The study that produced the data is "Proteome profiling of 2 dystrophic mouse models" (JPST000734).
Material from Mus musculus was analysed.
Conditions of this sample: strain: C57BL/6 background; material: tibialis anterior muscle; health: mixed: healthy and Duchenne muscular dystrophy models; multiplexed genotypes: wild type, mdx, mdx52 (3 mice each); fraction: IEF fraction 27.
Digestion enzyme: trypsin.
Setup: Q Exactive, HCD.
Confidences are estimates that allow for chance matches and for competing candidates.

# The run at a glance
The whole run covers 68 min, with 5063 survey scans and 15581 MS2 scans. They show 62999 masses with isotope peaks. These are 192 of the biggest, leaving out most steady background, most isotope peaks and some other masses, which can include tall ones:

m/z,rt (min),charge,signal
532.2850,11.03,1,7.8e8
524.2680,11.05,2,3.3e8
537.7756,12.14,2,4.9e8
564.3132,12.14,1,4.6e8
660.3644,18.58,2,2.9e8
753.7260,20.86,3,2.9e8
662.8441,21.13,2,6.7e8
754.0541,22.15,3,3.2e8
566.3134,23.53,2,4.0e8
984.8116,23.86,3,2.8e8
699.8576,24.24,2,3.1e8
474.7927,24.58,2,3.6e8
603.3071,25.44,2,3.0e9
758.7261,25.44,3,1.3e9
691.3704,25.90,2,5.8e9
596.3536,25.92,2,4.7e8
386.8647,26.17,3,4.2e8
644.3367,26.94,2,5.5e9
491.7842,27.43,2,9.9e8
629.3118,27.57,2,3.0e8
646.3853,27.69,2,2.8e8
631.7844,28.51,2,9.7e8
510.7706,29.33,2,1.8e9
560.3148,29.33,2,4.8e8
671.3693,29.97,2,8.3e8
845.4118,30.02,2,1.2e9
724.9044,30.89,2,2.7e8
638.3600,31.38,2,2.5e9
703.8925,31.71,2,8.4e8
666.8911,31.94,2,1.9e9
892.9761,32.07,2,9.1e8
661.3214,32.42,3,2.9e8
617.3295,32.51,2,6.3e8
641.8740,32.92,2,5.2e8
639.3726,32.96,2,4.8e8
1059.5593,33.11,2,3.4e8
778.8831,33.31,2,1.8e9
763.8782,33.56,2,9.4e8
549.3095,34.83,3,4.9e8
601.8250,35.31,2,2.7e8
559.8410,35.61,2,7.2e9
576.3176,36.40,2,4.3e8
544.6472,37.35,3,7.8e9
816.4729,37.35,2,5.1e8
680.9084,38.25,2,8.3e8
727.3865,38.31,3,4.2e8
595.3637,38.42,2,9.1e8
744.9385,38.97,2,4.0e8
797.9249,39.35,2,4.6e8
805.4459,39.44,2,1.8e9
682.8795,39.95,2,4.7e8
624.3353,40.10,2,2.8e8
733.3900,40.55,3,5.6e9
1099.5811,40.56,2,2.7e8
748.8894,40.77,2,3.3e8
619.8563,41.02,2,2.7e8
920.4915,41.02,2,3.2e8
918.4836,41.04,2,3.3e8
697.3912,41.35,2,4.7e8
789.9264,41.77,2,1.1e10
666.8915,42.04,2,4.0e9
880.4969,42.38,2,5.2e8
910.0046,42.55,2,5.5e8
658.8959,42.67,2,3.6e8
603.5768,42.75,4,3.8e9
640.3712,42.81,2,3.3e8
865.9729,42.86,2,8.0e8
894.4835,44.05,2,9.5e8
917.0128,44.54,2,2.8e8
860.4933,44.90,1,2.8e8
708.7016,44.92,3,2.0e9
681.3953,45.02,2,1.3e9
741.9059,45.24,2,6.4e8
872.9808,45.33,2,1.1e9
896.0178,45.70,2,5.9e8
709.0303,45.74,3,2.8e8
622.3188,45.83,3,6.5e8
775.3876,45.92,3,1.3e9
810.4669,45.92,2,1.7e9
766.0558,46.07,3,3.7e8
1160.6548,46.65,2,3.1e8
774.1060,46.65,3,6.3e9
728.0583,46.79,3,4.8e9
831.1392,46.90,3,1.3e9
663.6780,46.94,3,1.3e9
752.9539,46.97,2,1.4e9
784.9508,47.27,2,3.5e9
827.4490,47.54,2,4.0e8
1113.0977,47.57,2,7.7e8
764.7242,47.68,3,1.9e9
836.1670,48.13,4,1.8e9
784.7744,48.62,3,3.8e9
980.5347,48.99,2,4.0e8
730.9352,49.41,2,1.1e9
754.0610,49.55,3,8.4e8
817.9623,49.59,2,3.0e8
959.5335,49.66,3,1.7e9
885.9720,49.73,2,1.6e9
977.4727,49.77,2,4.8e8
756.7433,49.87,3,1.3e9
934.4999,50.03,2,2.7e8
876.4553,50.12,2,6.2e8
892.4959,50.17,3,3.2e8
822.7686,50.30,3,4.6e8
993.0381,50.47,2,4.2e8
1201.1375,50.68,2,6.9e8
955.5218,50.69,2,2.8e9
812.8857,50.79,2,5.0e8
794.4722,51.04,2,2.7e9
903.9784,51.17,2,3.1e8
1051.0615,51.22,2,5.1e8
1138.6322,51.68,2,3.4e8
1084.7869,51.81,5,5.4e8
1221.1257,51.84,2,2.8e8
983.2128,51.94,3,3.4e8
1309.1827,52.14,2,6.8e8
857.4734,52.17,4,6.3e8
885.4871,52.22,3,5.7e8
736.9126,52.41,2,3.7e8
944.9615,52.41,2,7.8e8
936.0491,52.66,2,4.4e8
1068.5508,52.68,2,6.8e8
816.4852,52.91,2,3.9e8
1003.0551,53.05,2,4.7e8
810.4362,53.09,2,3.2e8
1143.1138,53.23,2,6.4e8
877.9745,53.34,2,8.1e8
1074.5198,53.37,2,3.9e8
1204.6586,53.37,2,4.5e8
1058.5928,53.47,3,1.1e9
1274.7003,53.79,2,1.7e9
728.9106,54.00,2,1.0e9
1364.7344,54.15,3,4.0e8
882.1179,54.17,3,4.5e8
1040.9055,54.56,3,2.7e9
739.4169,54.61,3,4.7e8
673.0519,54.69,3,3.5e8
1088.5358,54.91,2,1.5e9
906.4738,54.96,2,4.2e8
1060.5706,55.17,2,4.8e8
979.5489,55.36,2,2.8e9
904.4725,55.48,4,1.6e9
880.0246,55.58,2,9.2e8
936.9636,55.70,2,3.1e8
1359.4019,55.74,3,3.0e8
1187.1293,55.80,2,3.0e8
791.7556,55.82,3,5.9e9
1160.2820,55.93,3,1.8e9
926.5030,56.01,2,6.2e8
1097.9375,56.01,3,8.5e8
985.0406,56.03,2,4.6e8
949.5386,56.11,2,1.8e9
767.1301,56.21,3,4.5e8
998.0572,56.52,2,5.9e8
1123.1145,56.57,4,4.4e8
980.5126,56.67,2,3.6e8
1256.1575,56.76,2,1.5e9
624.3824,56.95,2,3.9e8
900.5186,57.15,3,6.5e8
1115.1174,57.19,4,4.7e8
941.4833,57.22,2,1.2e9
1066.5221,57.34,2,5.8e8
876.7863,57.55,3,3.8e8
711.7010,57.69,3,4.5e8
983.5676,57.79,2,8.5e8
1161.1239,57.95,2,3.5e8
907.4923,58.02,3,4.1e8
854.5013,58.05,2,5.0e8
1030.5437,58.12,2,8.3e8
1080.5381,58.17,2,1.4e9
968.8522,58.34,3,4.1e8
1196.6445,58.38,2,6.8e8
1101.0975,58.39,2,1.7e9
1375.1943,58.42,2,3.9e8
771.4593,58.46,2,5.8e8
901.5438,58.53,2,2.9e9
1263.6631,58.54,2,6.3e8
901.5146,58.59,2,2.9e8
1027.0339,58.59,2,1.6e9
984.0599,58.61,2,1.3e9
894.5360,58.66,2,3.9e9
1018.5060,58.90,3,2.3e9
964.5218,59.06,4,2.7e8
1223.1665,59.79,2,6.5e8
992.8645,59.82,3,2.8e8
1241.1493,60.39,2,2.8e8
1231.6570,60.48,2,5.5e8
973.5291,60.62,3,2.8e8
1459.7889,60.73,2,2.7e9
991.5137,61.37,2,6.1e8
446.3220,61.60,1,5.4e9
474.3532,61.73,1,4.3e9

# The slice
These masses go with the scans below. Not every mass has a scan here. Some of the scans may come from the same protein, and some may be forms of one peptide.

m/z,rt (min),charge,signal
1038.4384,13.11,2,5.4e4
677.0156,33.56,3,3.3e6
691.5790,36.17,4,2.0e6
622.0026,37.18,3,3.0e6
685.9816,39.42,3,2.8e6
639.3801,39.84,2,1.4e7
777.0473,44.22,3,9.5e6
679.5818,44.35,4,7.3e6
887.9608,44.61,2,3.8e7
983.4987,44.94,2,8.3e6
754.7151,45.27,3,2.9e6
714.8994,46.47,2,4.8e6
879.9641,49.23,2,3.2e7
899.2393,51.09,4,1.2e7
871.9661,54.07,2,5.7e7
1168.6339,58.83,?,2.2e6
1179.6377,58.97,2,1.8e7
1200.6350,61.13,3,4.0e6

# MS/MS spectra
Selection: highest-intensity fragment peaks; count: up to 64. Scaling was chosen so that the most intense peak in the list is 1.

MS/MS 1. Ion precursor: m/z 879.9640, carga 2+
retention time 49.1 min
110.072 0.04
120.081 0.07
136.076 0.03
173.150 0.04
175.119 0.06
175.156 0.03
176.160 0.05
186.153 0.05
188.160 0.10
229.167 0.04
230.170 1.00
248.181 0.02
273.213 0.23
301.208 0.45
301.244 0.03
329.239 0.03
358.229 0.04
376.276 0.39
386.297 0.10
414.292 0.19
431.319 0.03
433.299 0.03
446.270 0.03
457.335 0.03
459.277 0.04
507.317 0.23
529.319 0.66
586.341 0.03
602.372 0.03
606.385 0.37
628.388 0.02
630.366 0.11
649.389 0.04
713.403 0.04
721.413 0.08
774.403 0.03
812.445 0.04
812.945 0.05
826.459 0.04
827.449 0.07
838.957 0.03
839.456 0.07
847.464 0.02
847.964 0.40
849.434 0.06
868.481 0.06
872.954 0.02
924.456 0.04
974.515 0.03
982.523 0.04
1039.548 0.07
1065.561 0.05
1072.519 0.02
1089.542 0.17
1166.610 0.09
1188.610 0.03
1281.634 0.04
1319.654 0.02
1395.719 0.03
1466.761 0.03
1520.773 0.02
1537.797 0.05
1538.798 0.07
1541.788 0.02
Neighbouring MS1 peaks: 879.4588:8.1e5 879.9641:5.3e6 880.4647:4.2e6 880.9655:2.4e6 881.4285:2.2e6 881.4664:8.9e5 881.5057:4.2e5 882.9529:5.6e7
Matched peaks: y1 = 376.276; y2 = 507.317; y3 = 606.385; y4 = 721.413; y5 = 868.481; y6 = 982.523; b1 = 301.208; b2 = 414.292; b3 = 529.319; b4 = 630.366; y7-CH4SO = 1065.561; y8-CH4SO = 1166.610; y9-CH4SO = 1281.634; b5-CH4SO = 713.403; b6-CH4SO = 827.449; b7-CH4SO = 974.515; b8-CH4SO = 1089.542; b9-CH4SO = 1188.610; b10-CH4SO = 1319.654; a1 = 273.213; a2 = 386.297; a4 = 602.372; precursor-CH4SO^2 = 847.964; immonium F = 120.081; cleaved tag = 230.170
Assignment: (tmt)-ALDTM(ox)NFDVMK(tmt)
Conf.: 99%

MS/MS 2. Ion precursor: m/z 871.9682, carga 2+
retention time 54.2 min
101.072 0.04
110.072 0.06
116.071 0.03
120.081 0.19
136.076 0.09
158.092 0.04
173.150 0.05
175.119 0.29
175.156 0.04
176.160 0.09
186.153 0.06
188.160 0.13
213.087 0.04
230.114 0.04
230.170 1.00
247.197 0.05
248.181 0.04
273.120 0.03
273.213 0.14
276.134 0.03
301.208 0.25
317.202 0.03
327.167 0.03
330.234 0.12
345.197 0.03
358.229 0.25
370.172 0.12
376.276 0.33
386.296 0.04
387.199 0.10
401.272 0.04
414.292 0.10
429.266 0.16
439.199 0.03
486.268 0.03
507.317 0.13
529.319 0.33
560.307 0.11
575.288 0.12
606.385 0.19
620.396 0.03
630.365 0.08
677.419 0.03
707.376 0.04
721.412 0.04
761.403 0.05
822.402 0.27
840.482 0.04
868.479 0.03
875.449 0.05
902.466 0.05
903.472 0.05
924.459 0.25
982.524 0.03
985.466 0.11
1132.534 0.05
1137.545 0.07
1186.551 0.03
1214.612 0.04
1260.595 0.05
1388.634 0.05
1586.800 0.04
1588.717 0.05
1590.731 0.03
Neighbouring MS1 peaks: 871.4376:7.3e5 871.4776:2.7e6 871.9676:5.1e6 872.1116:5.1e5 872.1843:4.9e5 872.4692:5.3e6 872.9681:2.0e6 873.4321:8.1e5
Compared with scan 1, this peptide measures about 15.99 Da lighter. The peaks in common include scan 1's b3, b4, y1, y2, y3, y4, y5 and y6.
Matched peaks: y1 = 376.276; y2 = 507.317; y3 = 606.385; y4 = 721.412; y5 = 868.479; y6 = 982.524; y8 = 1214.612; b1 = 301.208; b2 = 414.292; b3 = 529.319; b4 = 630.365; b5 = 761.403; b6 = 875.449; b8 = 1137.545; a1 = 273.213; a2 = 386.296; immonium F = 120.081; cleaved tag = 230.170
Assignment: (tmt)-ALDTMNFDVMK(tmt)
Conf.: 99%

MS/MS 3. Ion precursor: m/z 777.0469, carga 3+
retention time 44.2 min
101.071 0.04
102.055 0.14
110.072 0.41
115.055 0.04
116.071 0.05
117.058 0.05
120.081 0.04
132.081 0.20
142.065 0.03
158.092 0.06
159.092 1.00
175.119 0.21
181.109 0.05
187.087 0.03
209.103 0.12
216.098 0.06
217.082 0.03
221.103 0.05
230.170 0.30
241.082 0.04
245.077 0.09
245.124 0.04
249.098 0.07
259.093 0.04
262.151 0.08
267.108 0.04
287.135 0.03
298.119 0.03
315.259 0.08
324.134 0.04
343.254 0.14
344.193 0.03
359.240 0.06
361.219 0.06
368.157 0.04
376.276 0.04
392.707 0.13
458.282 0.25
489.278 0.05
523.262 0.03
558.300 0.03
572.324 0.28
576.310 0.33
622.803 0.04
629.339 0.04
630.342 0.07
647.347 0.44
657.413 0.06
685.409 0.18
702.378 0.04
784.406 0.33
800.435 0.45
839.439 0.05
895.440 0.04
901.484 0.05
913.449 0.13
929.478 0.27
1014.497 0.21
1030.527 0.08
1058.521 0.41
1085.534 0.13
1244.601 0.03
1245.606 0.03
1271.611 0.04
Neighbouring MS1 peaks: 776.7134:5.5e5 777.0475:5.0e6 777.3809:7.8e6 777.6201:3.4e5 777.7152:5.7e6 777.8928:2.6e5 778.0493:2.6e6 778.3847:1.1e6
Matched peaks: y1 = 175.119; y2 = 262.151; y3 = 361.219; y4 = 489.278; y5 = 576.310; y6 = 647.347; y7 = 784.406; y7^2 = 392.707; y8 = 913.449; y9 = 1014.497; y10 = 1085.534; y11 = 1271.611; b1 = 343.254; b2 = 458.282; b3 = 572.324; b4 = 685.409; b5 = 800.435; b6 = 929.478; b7 = 1058.521; b8 = 1244.601; y1-NH3 = 158.092; y2-NH3 = 245.124; y3-NH3 = 344.193; y5-H2O = 558.300; y6-H2O = 629.339; y8-H2O = 895.440; a1 = 315.259; a4 = 657.413; a6 = 901.484; a7 = 1030.527; int HA-CO = 181.109; int HA = 209.103; int SQ = 216.098; int DE-CO = 217.082; int EE-H2O = 241.082; int DE = 245.077; int EH-H2O = 249.098; int EE = 259.093; int EH = 267.108; int ASQ = 287.135; int TEH = 368.157; immonium Q = 101.071; immonium E = 102.055; immonium H = 110.072; immonium W = 159.092; cleaved tag = 230.170; b8+i = 1245.606
Assignment: (tmt)-LDNLDEEWATEHASQVSR
Conf.: 99%

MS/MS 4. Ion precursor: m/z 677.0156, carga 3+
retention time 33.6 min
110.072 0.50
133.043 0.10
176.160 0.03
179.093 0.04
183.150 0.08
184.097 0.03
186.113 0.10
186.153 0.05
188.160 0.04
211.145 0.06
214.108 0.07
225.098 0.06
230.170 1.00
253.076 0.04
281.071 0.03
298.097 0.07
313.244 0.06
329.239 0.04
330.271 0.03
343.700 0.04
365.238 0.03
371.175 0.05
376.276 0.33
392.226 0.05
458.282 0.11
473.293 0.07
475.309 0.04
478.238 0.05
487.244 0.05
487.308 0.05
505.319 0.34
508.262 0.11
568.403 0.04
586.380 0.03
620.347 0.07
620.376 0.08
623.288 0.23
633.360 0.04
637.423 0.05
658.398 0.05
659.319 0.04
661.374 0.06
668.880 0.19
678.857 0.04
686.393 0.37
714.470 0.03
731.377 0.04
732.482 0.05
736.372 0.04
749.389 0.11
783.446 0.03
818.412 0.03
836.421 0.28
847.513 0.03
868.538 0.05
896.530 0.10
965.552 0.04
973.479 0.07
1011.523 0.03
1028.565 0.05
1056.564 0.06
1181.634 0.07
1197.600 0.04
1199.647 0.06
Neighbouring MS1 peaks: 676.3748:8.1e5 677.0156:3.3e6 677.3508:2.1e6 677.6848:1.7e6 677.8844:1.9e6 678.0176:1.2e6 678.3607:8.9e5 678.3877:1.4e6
Matched peaks: y1 = 376.276; y2 = 505.319; y3 = 620.347; y4 = 749.389; y5 = 836.421; y6 = 973.479; y6^2 = 487.244; b2 = 458.282; b3 = 686.393; b3^2 = 343.700; b4 = 783.446; b4^2 = 392.226; b5 = 896.530; b6 = 1056.564; y2-H2O = 487.308; y4-H2O = 731.377; y5-H2O = 818.412; y6-H2O^2 = 478.238; a3 = 658.398; a5 = 868.538; a6 = 1028.565; int PL-CO = 183.150; int PL = 211.145; int HS = 225.098; int C(cam)H = 298.097; int PLC(cam) = 371.175; immonium H = 110.072; immonium C(cam) = 133.043; cleaved tag = 230.170
Assignment: (tmt)-IDK(succ)PLC(cam)HSEDEK(tmt)
Conf.: 90%

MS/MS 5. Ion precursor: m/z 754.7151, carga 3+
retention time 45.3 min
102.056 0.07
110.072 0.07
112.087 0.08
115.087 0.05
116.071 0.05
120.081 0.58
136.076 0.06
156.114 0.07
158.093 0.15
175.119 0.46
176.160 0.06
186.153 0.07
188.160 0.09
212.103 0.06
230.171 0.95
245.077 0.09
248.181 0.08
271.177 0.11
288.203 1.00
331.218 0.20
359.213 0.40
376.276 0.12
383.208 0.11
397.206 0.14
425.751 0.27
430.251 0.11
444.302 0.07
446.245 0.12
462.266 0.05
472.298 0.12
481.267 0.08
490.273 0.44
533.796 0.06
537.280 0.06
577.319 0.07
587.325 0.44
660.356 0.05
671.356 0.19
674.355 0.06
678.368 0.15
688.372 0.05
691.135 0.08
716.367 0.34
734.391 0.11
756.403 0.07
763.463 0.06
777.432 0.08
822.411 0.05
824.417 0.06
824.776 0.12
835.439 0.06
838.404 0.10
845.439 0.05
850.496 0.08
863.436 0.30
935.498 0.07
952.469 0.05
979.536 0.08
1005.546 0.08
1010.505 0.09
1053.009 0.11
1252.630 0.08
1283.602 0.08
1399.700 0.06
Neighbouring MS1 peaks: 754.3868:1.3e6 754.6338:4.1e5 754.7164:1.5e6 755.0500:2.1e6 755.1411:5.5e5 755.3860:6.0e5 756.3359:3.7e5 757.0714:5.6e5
Matched peaks: y1 = 175.119; y5 = 763.463; y6 = 850.496; y6^2 = 425.751; y7 = 979.536; y7^2 = 490.273; y10 = 1252.630; y11 = 1399.700; y13^2 = 838.404; y15^2 = 952.469; b1 = 359.213; b2 = 472.298; b3 = 587.325; b4 = 716.367; b5 = 863.436; b6 = 1010.505; b9 = 1283.602; y1-NH3 = 158.093; y7-H2O^2 = 481.267; a1 = 331.218; a2 = 444.302; a4 = 688.372; a5 = 835.439; int DE = 245.077; immonium E = 102.056; immonium R-NH3 = 112.087; immonium F = 120.081; cleaved tag = 230.171
Assignment: (tmt)-EIDEFFSADESGSSK(tmt)R
Conf.: 99%

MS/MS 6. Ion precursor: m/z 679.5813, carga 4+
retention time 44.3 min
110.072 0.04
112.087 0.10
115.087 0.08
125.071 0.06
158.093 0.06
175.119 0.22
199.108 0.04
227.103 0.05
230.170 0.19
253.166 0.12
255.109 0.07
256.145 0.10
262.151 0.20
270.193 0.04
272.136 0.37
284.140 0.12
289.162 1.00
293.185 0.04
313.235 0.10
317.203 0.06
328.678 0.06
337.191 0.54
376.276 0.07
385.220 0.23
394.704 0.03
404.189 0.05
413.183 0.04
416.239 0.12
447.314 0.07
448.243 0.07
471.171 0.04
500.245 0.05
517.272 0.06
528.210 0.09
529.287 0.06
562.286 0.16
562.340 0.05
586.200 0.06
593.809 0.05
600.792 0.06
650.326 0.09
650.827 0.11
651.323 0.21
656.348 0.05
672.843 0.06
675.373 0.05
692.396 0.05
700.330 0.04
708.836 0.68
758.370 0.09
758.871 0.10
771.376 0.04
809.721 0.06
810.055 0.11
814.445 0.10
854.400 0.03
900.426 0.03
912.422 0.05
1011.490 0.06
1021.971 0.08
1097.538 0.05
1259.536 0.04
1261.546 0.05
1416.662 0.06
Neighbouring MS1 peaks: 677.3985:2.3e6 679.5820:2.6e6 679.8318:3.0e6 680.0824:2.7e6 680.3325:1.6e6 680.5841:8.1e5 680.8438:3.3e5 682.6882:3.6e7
Matched peaks: y1 = 175.119; y2 = 289.162; y3 = 404.189; y5^2 = 337.191; y6^2 = 394.704; y9^2 = 600.792; y10^2 = 650.326; b1 = 317.203; b2 = 448.243; b3 = 562.286; b4 = 675.373; b5^2 = 416.239; b7^2 = 529.287; b8^2 = 593.809; b9^2 = 651.323; b10 = 1416.662; b10^2 = 708.836; b11^2 = 758.370; b15^2 = 1021.971; b17^3 = 771.376; b18^3 = 809.721; y1-NH3 = 158.093; y2-NH3 = 272.136; y5-NH3 = 656.348; y5-NH3^2 = 328.678; y7-NH3 = 900.426; b5-NH3 = 814.445; int PE-CO = 199.108; int PE = 227.103; int PW-CO = 256.145; int LR = 270.193; int PW = 284.140; int DLR = 385.220; int PWE = 413.183; int PEED = 471.171; int DLRD = 500.245; int PWED = 528.210; int PEEDD = 586.200; immonium R-NH3 = 112.087; cleaved tag = 230.170; y10^2+i = 650.827; b11^2+i = 758.871; b18^3+i = 810.055
Assignment: (tmt)-SMNLRPEEDDVPWEDLRDNR
Conf.: 99%

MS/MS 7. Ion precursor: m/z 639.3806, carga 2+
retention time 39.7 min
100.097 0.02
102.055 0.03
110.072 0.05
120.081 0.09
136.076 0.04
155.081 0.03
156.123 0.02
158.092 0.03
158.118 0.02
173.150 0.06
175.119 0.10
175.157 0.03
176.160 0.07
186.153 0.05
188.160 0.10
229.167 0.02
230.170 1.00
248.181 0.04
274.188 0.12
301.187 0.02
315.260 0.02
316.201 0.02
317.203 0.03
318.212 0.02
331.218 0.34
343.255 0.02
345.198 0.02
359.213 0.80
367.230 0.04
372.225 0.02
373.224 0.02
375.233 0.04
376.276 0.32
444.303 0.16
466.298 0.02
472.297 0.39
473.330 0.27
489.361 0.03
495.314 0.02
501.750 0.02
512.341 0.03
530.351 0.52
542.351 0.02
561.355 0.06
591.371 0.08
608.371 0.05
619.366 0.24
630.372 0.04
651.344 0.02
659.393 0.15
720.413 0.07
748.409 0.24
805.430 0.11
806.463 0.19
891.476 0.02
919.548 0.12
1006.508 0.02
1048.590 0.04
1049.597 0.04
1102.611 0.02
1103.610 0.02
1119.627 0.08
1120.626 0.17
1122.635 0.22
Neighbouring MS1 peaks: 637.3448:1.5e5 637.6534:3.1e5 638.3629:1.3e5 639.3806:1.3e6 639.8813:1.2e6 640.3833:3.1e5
Matched peaks: y1 = 376.276; y2 = 473.330; y3 = 530.351; y4 = 659.393; y5 = 806.463; y6 = 919.548; b1 = 359.213; b2 = 472.297; b3 = 619.366; b4 = 748.409; b5 = 805.430; y3-H2O = 512.341; a1 = 331.218; a2 = 444.303; a3 = 591.371; a4 = 720.413; precursor-H2O^2 = 630.372; int GP = 155.081; immonium E = 102.055; immonium F = 120.081; cleaved tag = 230.170
Assignment: (tmt)-EIFEGPK(tmt)
Conf.: 99%

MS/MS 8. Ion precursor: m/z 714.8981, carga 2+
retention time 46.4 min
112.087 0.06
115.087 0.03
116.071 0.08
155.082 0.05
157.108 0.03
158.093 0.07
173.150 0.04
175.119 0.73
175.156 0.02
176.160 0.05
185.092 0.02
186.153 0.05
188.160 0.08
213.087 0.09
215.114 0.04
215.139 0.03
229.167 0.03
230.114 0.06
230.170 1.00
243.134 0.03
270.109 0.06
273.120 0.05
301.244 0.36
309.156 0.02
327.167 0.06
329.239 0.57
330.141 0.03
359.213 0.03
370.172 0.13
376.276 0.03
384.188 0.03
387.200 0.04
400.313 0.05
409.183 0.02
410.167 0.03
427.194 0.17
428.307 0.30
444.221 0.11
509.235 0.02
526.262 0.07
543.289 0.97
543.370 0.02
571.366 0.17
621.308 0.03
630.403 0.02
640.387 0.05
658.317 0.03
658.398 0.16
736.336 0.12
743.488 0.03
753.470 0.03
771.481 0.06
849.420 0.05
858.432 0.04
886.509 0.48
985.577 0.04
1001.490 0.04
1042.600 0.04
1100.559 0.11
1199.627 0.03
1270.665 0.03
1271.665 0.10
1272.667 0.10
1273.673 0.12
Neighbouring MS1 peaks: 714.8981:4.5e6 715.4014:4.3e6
Matched peaks: y1 = 175.119; y3 = 387.200; y4 = 444.221; y5 = 543.289; y6 = 658.317; y8 = 858.432; y9 = 1001.490; y10 = 1100.559; b1 = 329.239; b2 = 428.307; b3 = 571.366; b4 = 658.398; b5 = 771.481; b6 = 886.509; b7 = 985.577; b8 = 1042.600; y1-H2O = 157.108; y1-NH3 = 158.093; y2-NH3 = 273.120; y3-NH3 = 370.172; y4-NH3 = 427.194; y5-NH3 = 526.262; b4-H2O = 640.387; b5-H2O = 753.470; a1 = 301.244; a2 = 400.313; a3 = 543.370; a4 = 630.403; a5 = 743.488; int GP = 155.082; int PD-CO = 185.092; int PD = 213.087; int VE(me)-CO = 215.139; int VE(me) = 243.134; int GPD = 270.109; immonium R-NH3 = 112.087; cleaved tag = 230.170
Assignment: (tmt)-VVE(me)SLDVGPDR
Conf.: 90%

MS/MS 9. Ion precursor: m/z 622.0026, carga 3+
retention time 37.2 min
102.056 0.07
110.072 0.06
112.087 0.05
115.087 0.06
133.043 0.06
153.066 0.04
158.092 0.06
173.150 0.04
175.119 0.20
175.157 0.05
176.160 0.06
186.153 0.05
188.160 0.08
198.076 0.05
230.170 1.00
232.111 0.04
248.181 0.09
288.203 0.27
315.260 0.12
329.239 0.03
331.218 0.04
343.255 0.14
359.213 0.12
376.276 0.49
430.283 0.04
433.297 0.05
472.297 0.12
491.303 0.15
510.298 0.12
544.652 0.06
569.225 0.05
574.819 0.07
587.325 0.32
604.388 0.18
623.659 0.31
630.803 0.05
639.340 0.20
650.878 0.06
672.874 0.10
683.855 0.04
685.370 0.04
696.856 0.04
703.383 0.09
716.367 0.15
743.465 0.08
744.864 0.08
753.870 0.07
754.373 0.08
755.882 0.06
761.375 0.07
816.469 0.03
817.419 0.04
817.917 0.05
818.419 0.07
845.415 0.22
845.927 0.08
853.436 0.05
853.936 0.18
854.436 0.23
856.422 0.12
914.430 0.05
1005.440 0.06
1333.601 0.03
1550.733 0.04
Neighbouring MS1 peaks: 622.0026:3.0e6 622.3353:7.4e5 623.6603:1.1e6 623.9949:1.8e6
Matched peaks: y1 = 376.276; y2 = 491.303; y3 = 604.388; y5^2 = 430.283; y6^2 = 510.298; y7^2 = 574.819; y8^2 = 639.340; y9^2 = 696.856; y10^2 = 761.375; b1 = 343.255; b2 = 472.297; b3 = 587.325; b4 = 716.367; b5 = 845.415; b6 = 1005.440; b8^2 = 630.803; b10^2 = 744.864; y4-NH3 = 743.465; a1 = 315.260; a5 = 817.419; immonium E = 102.056; immonium R-NH3 = 112.087; immonium C(cam) = 133.043; cleaved tag = 230.170
Assignment: (tmt)-IEDEEC(cam)VRLDK(tmt)
Conf.: 99%

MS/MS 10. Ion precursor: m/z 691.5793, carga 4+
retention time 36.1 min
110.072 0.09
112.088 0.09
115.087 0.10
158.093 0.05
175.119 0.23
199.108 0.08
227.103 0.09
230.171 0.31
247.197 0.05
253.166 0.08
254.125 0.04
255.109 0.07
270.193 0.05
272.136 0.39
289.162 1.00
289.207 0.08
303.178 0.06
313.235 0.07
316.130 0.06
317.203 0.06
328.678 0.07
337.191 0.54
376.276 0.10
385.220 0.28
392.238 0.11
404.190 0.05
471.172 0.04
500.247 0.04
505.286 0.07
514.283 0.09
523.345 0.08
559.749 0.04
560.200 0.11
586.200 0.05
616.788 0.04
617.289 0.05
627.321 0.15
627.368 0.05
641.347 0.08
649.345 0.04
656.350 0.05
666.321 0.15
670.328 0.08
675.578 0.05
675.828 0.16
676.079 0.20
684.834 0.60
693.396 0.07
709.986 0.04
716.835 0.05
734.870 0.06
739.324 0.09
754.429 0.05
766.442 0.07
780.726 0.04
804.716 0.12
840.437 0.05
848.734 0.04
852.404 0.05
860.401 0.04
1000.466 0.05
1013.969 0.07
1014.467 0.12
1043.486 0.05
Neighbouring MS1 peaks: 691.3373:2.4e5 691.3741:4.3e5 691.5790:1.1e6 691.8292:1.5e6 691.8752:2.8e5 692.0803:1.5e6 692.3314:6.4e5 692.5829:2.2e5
Matched peaks: y1 = 175.119; y2 = 289.162; y3 = 404.190; y5^2 = 337.191; y9^2 = 616.788; y10^2 = 666.321; b1 = 317.203; b10^2 = 716.835; y1-NH3 = 158.093; y2-NH3 = 272.136; y5-NH3 = 656.350; y5-NH3^2 = 328.678; y8-NH3^2 = 559.749; b3-CH4SO = 514.283; b4-CH4SO = 627.368; a1 = 289.207; precursor-CH4SO^4 = 675.578; int DLR = 385.220; int PEED = 471.172; int DLRD = 500.247; int PW(diox)ED = 560.200; int PEEDD = 586.200; immonium R-NH3 = 112.088; cleaved tag = 230.171; y9^2+i = 617.289
Assignment: (tmt)-SM(ox)NLRPEEDDVPW(diox)EDLRDNR
Conf.: 35%

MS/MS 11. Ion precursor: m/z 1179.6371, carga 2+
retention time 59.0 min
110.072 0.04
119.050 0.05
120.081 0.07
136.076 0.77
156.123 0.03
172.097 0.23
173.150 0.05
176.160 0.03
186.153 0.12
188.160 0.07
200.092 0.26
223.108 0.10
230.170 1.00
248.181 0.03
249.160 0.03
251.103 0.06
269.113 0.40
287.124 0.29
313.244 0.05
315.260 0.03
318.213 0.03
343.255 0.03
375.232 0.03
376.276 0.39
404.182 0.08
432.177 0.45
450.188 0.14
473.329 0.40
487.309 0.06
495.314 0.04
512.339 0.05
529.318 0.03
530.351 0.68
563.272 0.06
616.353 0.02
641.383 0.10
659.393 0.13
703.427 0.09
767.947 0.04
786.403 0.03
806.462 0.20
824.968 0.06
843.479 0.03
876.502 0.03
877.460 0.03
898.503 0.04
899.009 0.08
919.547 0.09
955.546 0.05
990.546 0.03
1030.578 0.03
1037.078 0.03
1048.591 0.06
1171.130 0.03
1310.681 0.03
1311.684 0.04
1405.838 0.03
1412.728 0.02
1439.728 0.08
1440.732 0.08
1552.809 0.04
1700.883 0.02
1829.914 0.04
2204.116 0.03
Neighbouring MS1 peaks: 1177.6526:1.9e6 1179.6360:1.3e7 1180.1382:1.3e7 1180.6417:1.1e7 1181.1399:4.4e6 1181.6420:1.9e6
Compared with scan 7, this peptide measures about 1080.51 Da heavier. Shared peaks include that scan's y1, y2, y3, y4, y5 and y6. Shifted by that mass: scan 7's b1 to 1439.728 (b9 here), b2 to 1552.809 (b10 here).
Matched peaks: y1 = 376.276; y2 = 473.329; y3 = 530.351; y4 = 659.393; y5 = 806.462; y6 = 919.547; y7 = 1048.591; b8 = 1310.681; b9 = 1439.728; b10 = 1552.809; y3-H2O = 512.339; y4-H2O = 641.383; y7-H2O = 1030.578; precursor-NH3^2 = 1171.130; immonium F = 120.081; immonium Y = 136.076; cleaved tag = 230.170; b8+i = 1311.684; b9+i = 1440.732
Assignment: (tmt)-VSYIFNEK(succ)EIFEGPK(tmt)
Conf.: 85%

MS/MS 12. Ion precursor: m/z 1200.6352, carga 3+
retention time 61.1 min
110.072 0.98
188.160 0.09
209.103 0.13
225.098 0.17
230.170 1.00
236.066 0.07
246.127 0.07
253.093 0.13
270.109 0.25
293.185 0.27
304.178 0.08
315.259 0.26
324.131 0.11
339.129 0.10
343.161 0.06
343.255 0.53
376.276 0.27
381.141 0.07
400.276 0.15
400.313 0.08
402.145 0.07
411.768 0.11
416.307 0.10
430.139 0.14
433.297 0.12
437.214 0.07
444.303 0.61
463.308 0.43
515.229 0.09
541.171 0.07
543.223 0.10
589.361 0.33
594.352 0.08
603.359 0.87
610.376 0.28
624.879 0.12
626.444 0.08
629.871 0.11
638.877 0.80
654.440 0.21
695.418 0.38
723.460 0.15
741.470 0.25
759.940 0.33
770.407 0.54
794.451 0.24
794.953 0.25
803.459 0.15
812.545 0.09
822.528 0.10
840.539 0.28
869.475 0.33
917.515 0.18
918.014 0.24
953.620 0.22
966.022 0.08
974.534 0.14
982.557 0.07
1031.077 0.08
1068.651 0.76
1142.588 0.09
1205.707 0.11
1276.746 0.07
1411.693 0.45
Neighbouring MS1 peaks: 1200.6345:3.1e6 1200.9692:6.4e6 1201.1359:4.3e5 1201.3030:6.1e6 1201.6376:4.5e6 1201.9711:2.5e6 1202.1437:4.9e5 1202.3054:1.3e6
Matched peaks: y1 = 376.276; y2 = 463.308; y3 = 610.376; y4 = 770.407; y5 = 869.475; y6 = 982.557; y7 = 1142.588; y10 = 1411.693; b1 = 343.255; b2 = 444.303; b4 = 654.440; b5 = 741.470; b6 = 840.539; b7 = 953.620; b8 = 1068.651; b9 = 1205.707; b9^2 = 603.359; b10 = 1276.746; b10^2 = 638.877; b11^2 = 695.418; b12^2 = 759.940; b13^2 = 803.459; b15^2 = 917.515; b16^2 = 974.534; b17^2 = 1031.077; b5-H2O = 723.460; b6-H2O = 822.528; b9-H2O^2 = 594.352; b10-H2O^2 = 629.871; b13-H2O^2 = 794.451; b16-NH3^2 = 966.022; a1 = 315.259; a2 = 416.307; a4 = 626.444; a6 = 812.545; int HA = 209.103; int DH-CO = 225.098; int DH = 253.093; int PGD = 270.109; int DHA = 324.131; int LDN = 343.161; int PGDC(cam) = 430.139; int LDHA = 437.214; int PGDC(cam)I = 543.223; immonium H = 110.072; cleaved tag = 230.170; b13-H2O^2+i = 794.953; b15^2+i = 918.014
Assignment: (tmt)-LTPISVLDHALESLDNLQPGDC(cam)IVC(cam)FSK(tmt)
Conf.: 99%

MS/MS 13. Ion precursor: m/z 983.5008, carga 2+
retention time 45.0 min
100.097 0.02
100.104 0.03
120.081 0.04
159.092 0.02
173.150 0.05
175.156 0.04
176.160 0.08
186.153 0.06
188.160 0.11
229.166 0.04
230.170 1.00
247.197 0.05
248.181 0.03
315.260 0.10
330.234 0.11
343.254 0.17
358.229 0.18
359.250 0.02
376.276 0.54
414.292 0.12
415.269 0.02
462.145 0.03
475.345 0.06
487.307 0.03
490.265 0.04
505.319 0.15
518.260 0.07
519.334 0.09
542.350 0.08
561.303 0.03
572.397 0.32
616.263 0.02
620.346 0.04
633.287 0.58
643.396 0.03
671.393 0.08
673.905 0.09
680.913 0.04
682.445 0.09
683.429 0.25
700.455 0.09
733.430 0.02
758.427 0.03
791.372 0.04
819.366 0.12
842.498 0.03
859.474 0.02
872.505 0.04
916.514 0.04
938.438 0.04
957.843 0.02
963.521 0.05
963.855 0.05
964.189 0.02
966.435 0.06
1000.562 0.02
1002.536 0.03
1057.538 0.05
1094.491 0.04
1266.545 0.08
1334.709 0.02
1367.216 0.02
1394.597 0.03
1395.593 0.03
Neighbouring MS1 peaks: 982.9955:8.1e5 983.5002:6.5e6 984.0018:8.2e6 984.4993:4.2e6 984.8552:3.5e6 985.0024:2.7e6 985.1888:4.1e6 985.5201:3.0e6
Matched peaks: y1 = 376.276; y2 = 475.345; y3 = 572.397; y4 = 700.455; y6 = 872.505; y7 = 1000.562; b1 = 358.229; b2 = 518.260; b3 = 633.287; b4 = 819.366; b5 = 966.435; b6 = 1094.491; b8 = 1266.545; b9 = 1394.597; y1-NH3 = 359.250; y4-H2O = 682.445; y4-NH3 = 683.429; b3-NH3 = 616.263; a1 = 330.234; a2 = 490.265; a4 = 791.372; a5 = 938.438; int C(cam)DW = 462.145; immonium F = 120.081; immonium W = 159.092; cleaved tag = 230.170; b9+i = 1395.593
Assignment: (tmt)-QC(cam)DWFQGDQPVK(tmt)
Conf.: 99%

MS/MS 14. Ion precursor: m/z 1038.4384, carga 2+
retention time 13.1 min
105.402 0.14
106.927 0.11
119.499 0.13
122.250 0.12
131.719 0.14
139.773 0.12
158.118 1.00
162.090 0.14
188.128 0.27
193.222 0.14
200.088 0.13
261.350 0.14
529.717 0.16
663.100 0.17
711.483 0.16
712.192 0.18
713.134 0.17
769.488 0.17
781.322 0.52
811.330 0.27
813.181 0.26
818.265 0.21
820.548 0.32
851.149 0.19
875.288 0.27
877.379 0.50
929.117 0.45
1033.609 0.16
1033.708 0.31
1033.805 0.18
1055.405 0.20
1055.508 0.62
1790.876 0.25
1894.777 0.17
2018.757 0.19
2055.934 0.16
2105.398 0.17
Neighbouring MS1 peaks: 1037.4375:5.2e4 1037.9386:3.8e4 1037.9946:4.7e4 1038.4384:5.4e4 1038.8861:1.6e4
Matched peaks: no ion series assigned
Assignment: none found

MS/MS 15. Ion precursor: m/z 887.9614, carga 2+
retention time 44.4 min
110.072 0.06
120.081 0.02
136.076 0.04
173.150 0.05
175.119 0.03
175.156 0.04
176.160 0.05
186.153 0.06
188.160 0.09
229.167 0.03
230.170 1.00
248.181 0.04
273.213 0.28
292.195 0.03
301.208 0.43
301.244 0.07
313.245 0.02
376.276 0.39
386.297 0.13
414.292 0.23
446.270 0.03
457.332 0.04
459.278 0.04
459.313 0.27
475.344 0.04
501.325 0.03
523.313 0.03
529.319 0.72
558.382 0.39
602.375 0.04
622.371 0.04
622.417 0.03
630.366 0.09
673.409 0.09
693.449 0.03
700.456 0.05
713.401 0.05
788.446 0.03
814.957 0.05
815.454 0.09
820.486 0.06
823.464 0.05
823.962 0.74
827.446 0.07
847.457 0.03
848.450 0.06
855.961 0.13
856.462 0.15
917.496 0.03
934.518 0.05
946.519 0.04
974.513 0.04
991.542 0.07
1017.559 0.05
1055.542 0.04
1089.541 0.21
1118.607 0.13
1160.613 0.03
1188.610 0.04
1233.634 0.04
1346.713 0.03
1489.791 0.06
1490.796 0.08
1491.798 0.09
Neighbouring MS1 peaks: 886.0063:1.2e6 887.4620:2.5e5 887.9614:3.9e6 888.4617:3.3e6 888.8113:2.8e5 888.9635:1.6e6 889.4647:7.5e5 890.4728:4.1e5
Against scan 1, the neutral mass is about 15.99 Da heavier. Shared peaks include that scan's b1, b2, b3, b4 and y1. Moved by the same mass: that scan's y2 to 523.313.
Matched peaks: y1 = 376.276; y2 = 523.313; b1 = 301.208; b2 = 414.292; b3 = 529.319; b4 = 630.366; y2-CH4SO = 459.313; y3-CH4SO = 558.382; y4-CH4SO = 673.409; y6-CH4SO = 934.518; b5-CH4SO = 713.401; b6-CH4SO = 827.446; b7-CH4SO = 974.513; b8-CH4SO = 1089.541; b9-CH4SO = 1188.610; a1 = 273.213; a2 = 386.297; a3 = 501.325; a4 = 602.375; precursor-CH4SO^2 = 855.961; immonium F = 120.081; cleaved tag = 230.170; precursor-CH4SO^2+i = 856.462
Assignment: (tmt)-ALDTM(ox)NFDVM(ox)K(tmt)
Conf.: 99%

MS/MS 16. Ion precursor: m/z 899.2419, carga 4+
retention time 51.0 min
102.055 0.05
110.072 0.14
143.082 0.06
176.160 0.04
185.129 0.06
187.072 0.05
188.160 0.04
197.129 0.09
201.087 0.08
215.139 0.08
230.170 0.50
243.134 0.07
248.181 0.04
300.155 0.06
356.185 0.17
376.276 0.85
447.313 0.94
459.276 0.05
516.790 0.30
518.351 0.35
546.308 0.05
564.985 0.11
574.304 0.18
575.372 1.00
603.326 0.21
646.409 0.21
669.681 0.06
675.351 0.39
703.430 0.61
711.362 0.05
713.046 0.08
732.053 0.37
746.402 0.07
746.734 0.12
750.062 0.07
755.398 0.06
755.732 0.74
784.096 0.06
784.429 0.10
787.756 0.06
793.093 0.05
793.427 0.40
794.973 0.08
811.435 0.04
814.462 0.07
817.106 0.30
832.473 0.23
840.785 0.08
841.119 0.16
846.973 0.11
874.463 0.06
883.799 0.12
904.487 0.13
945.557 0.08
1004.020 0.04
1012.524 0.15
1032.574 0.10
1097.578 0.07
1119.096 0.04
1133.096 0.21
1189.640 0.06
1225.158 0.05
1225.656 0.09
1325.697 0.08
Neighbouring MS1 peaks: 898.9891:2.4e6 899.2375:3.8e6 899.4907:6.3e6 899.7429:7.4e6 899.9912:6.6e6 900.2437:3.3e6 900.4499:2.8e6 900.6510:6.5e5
Matched peaks: y1 = 376.276; y2 = 447.313; y3 = 518.351; y4 = 575.372; y5 = 646.409; y6 = 703.430; y7 = 832.473; y8 = 945.557; b4^2 = 459.276; b5 = 1032.574; b5^2 = 516.790; b9^2 = 846.973; b9^3 = 564.985; b10^2 = 904.487; b10^3 = 603.326; b12^2 = 1012.524; b12^3 = 675.351; b13^3 = 713.046; b14^2 = 1097.578; b14^3 = 732.053; b15^2 = 1133.096; b15^3 = 755.732; b16^2 = 1189.640; b16^3 = 793.427; b17^2 = 1225.158; b17^3 = 817.106; b18^3 = 840.785; b19^3 = 883.799; y7-H2O = 814.462; b12-NH3^2 = 1004.020; int AA = 143.082; int AL = 185.129; int EG = 187.072; int AE = 201.087; int EI-CO = 215.139; int EI = 243.134; int IEG = 300.155; immonium E = 102.055; cleaved tag = 230.170; b18^3+i = 841.119; b17^2+i = 1225.656
Assignment: (tmt)-NK(tmt)SEDSTK(tmt)DDTDLGALAAEIEGAGAAK(tmt)
Conf.: 99%

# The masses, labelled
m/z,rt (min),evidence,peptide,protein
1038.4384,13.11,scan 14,unknown,-
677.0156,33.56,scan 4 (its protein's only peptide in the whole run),(tmt)-IDK(succ)PLC(cam)HSEDEK(tmt),Stim1 (rests on one peptide)
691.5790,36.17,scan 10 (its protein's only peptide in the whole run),(tmt)-SM(ox)NLRPEEDDVPW(diox)EDLRDNR (only a guess),"Naa25, if the peptide is right (rests on one peptide)"
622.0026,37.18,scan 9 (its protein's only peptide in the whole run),(tmt)-IEDEEC(cam)VRLDK(tmt),Cdc73 (rests on one peptide)
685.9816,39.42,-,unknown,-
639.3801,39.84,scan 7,(tmt)-EIFEGPK(tmt),Myom1
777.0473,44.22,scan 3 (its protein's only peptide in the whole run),(tmt)-LDNLDEEWATEHASQVSR,Odr4 (rests on one peptide)
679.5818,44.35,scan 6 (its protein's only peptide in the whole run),(tmt)-SMNLRPEEDDVPWEDLRDNR,Naa25 (rests on one peptide)
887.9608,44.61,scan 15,(tmt)-ALDTM(ox)NFDVM(ox)K(tmt),Pabpc4
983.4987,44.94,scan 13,(tmt)-QC(cam)DWFQGDQPVK(tmt),Col6a3
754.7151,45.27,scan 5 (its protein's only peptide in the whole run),(tmt)-EIDEFFSADESGSSK(tmt)R,Ube3b (rests on one peptide)
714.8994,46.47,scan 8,(tmt)-VVE(me)SLDVGPDR,Col6a3
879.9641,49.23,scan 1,(tmt)-ALDTM(ox)NFDVMK(tmt),Pabpc4
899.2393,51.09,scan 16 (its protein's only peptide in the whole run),(tmt)-NK(tmt)SEDSTK(tmt)DDTDLGALAAEIEGAGAAK(tmt),Eif5b (rests on one peptide)
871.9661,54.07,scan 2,(tmt)-ALDTMNFDVMK(tmt),Pabpc4
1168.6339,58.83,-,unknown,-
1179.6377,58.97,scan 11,(tmt)-VSYIFNEK(succ)EIFEGPK(tmt),Myom1
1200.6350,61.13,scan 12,(tmt)-LTPISVLDHALESLDNLQPGDC(cam)IVC(cam)FSK(tmt),Supv3l1

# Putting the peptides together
- Scans 7 and 11: 2 peptides of Myomesin-1 (Myom1, Q62234). These scans cover residues 1257-1271 of its 1667 residues.
- Scans 8 and 13: 2 peptides of Collagen alpha-3(VI) chain (Col6a3, E9PWQ3). These scans cover residues 1051-1061 and 2832-2843 of its 3284 residues.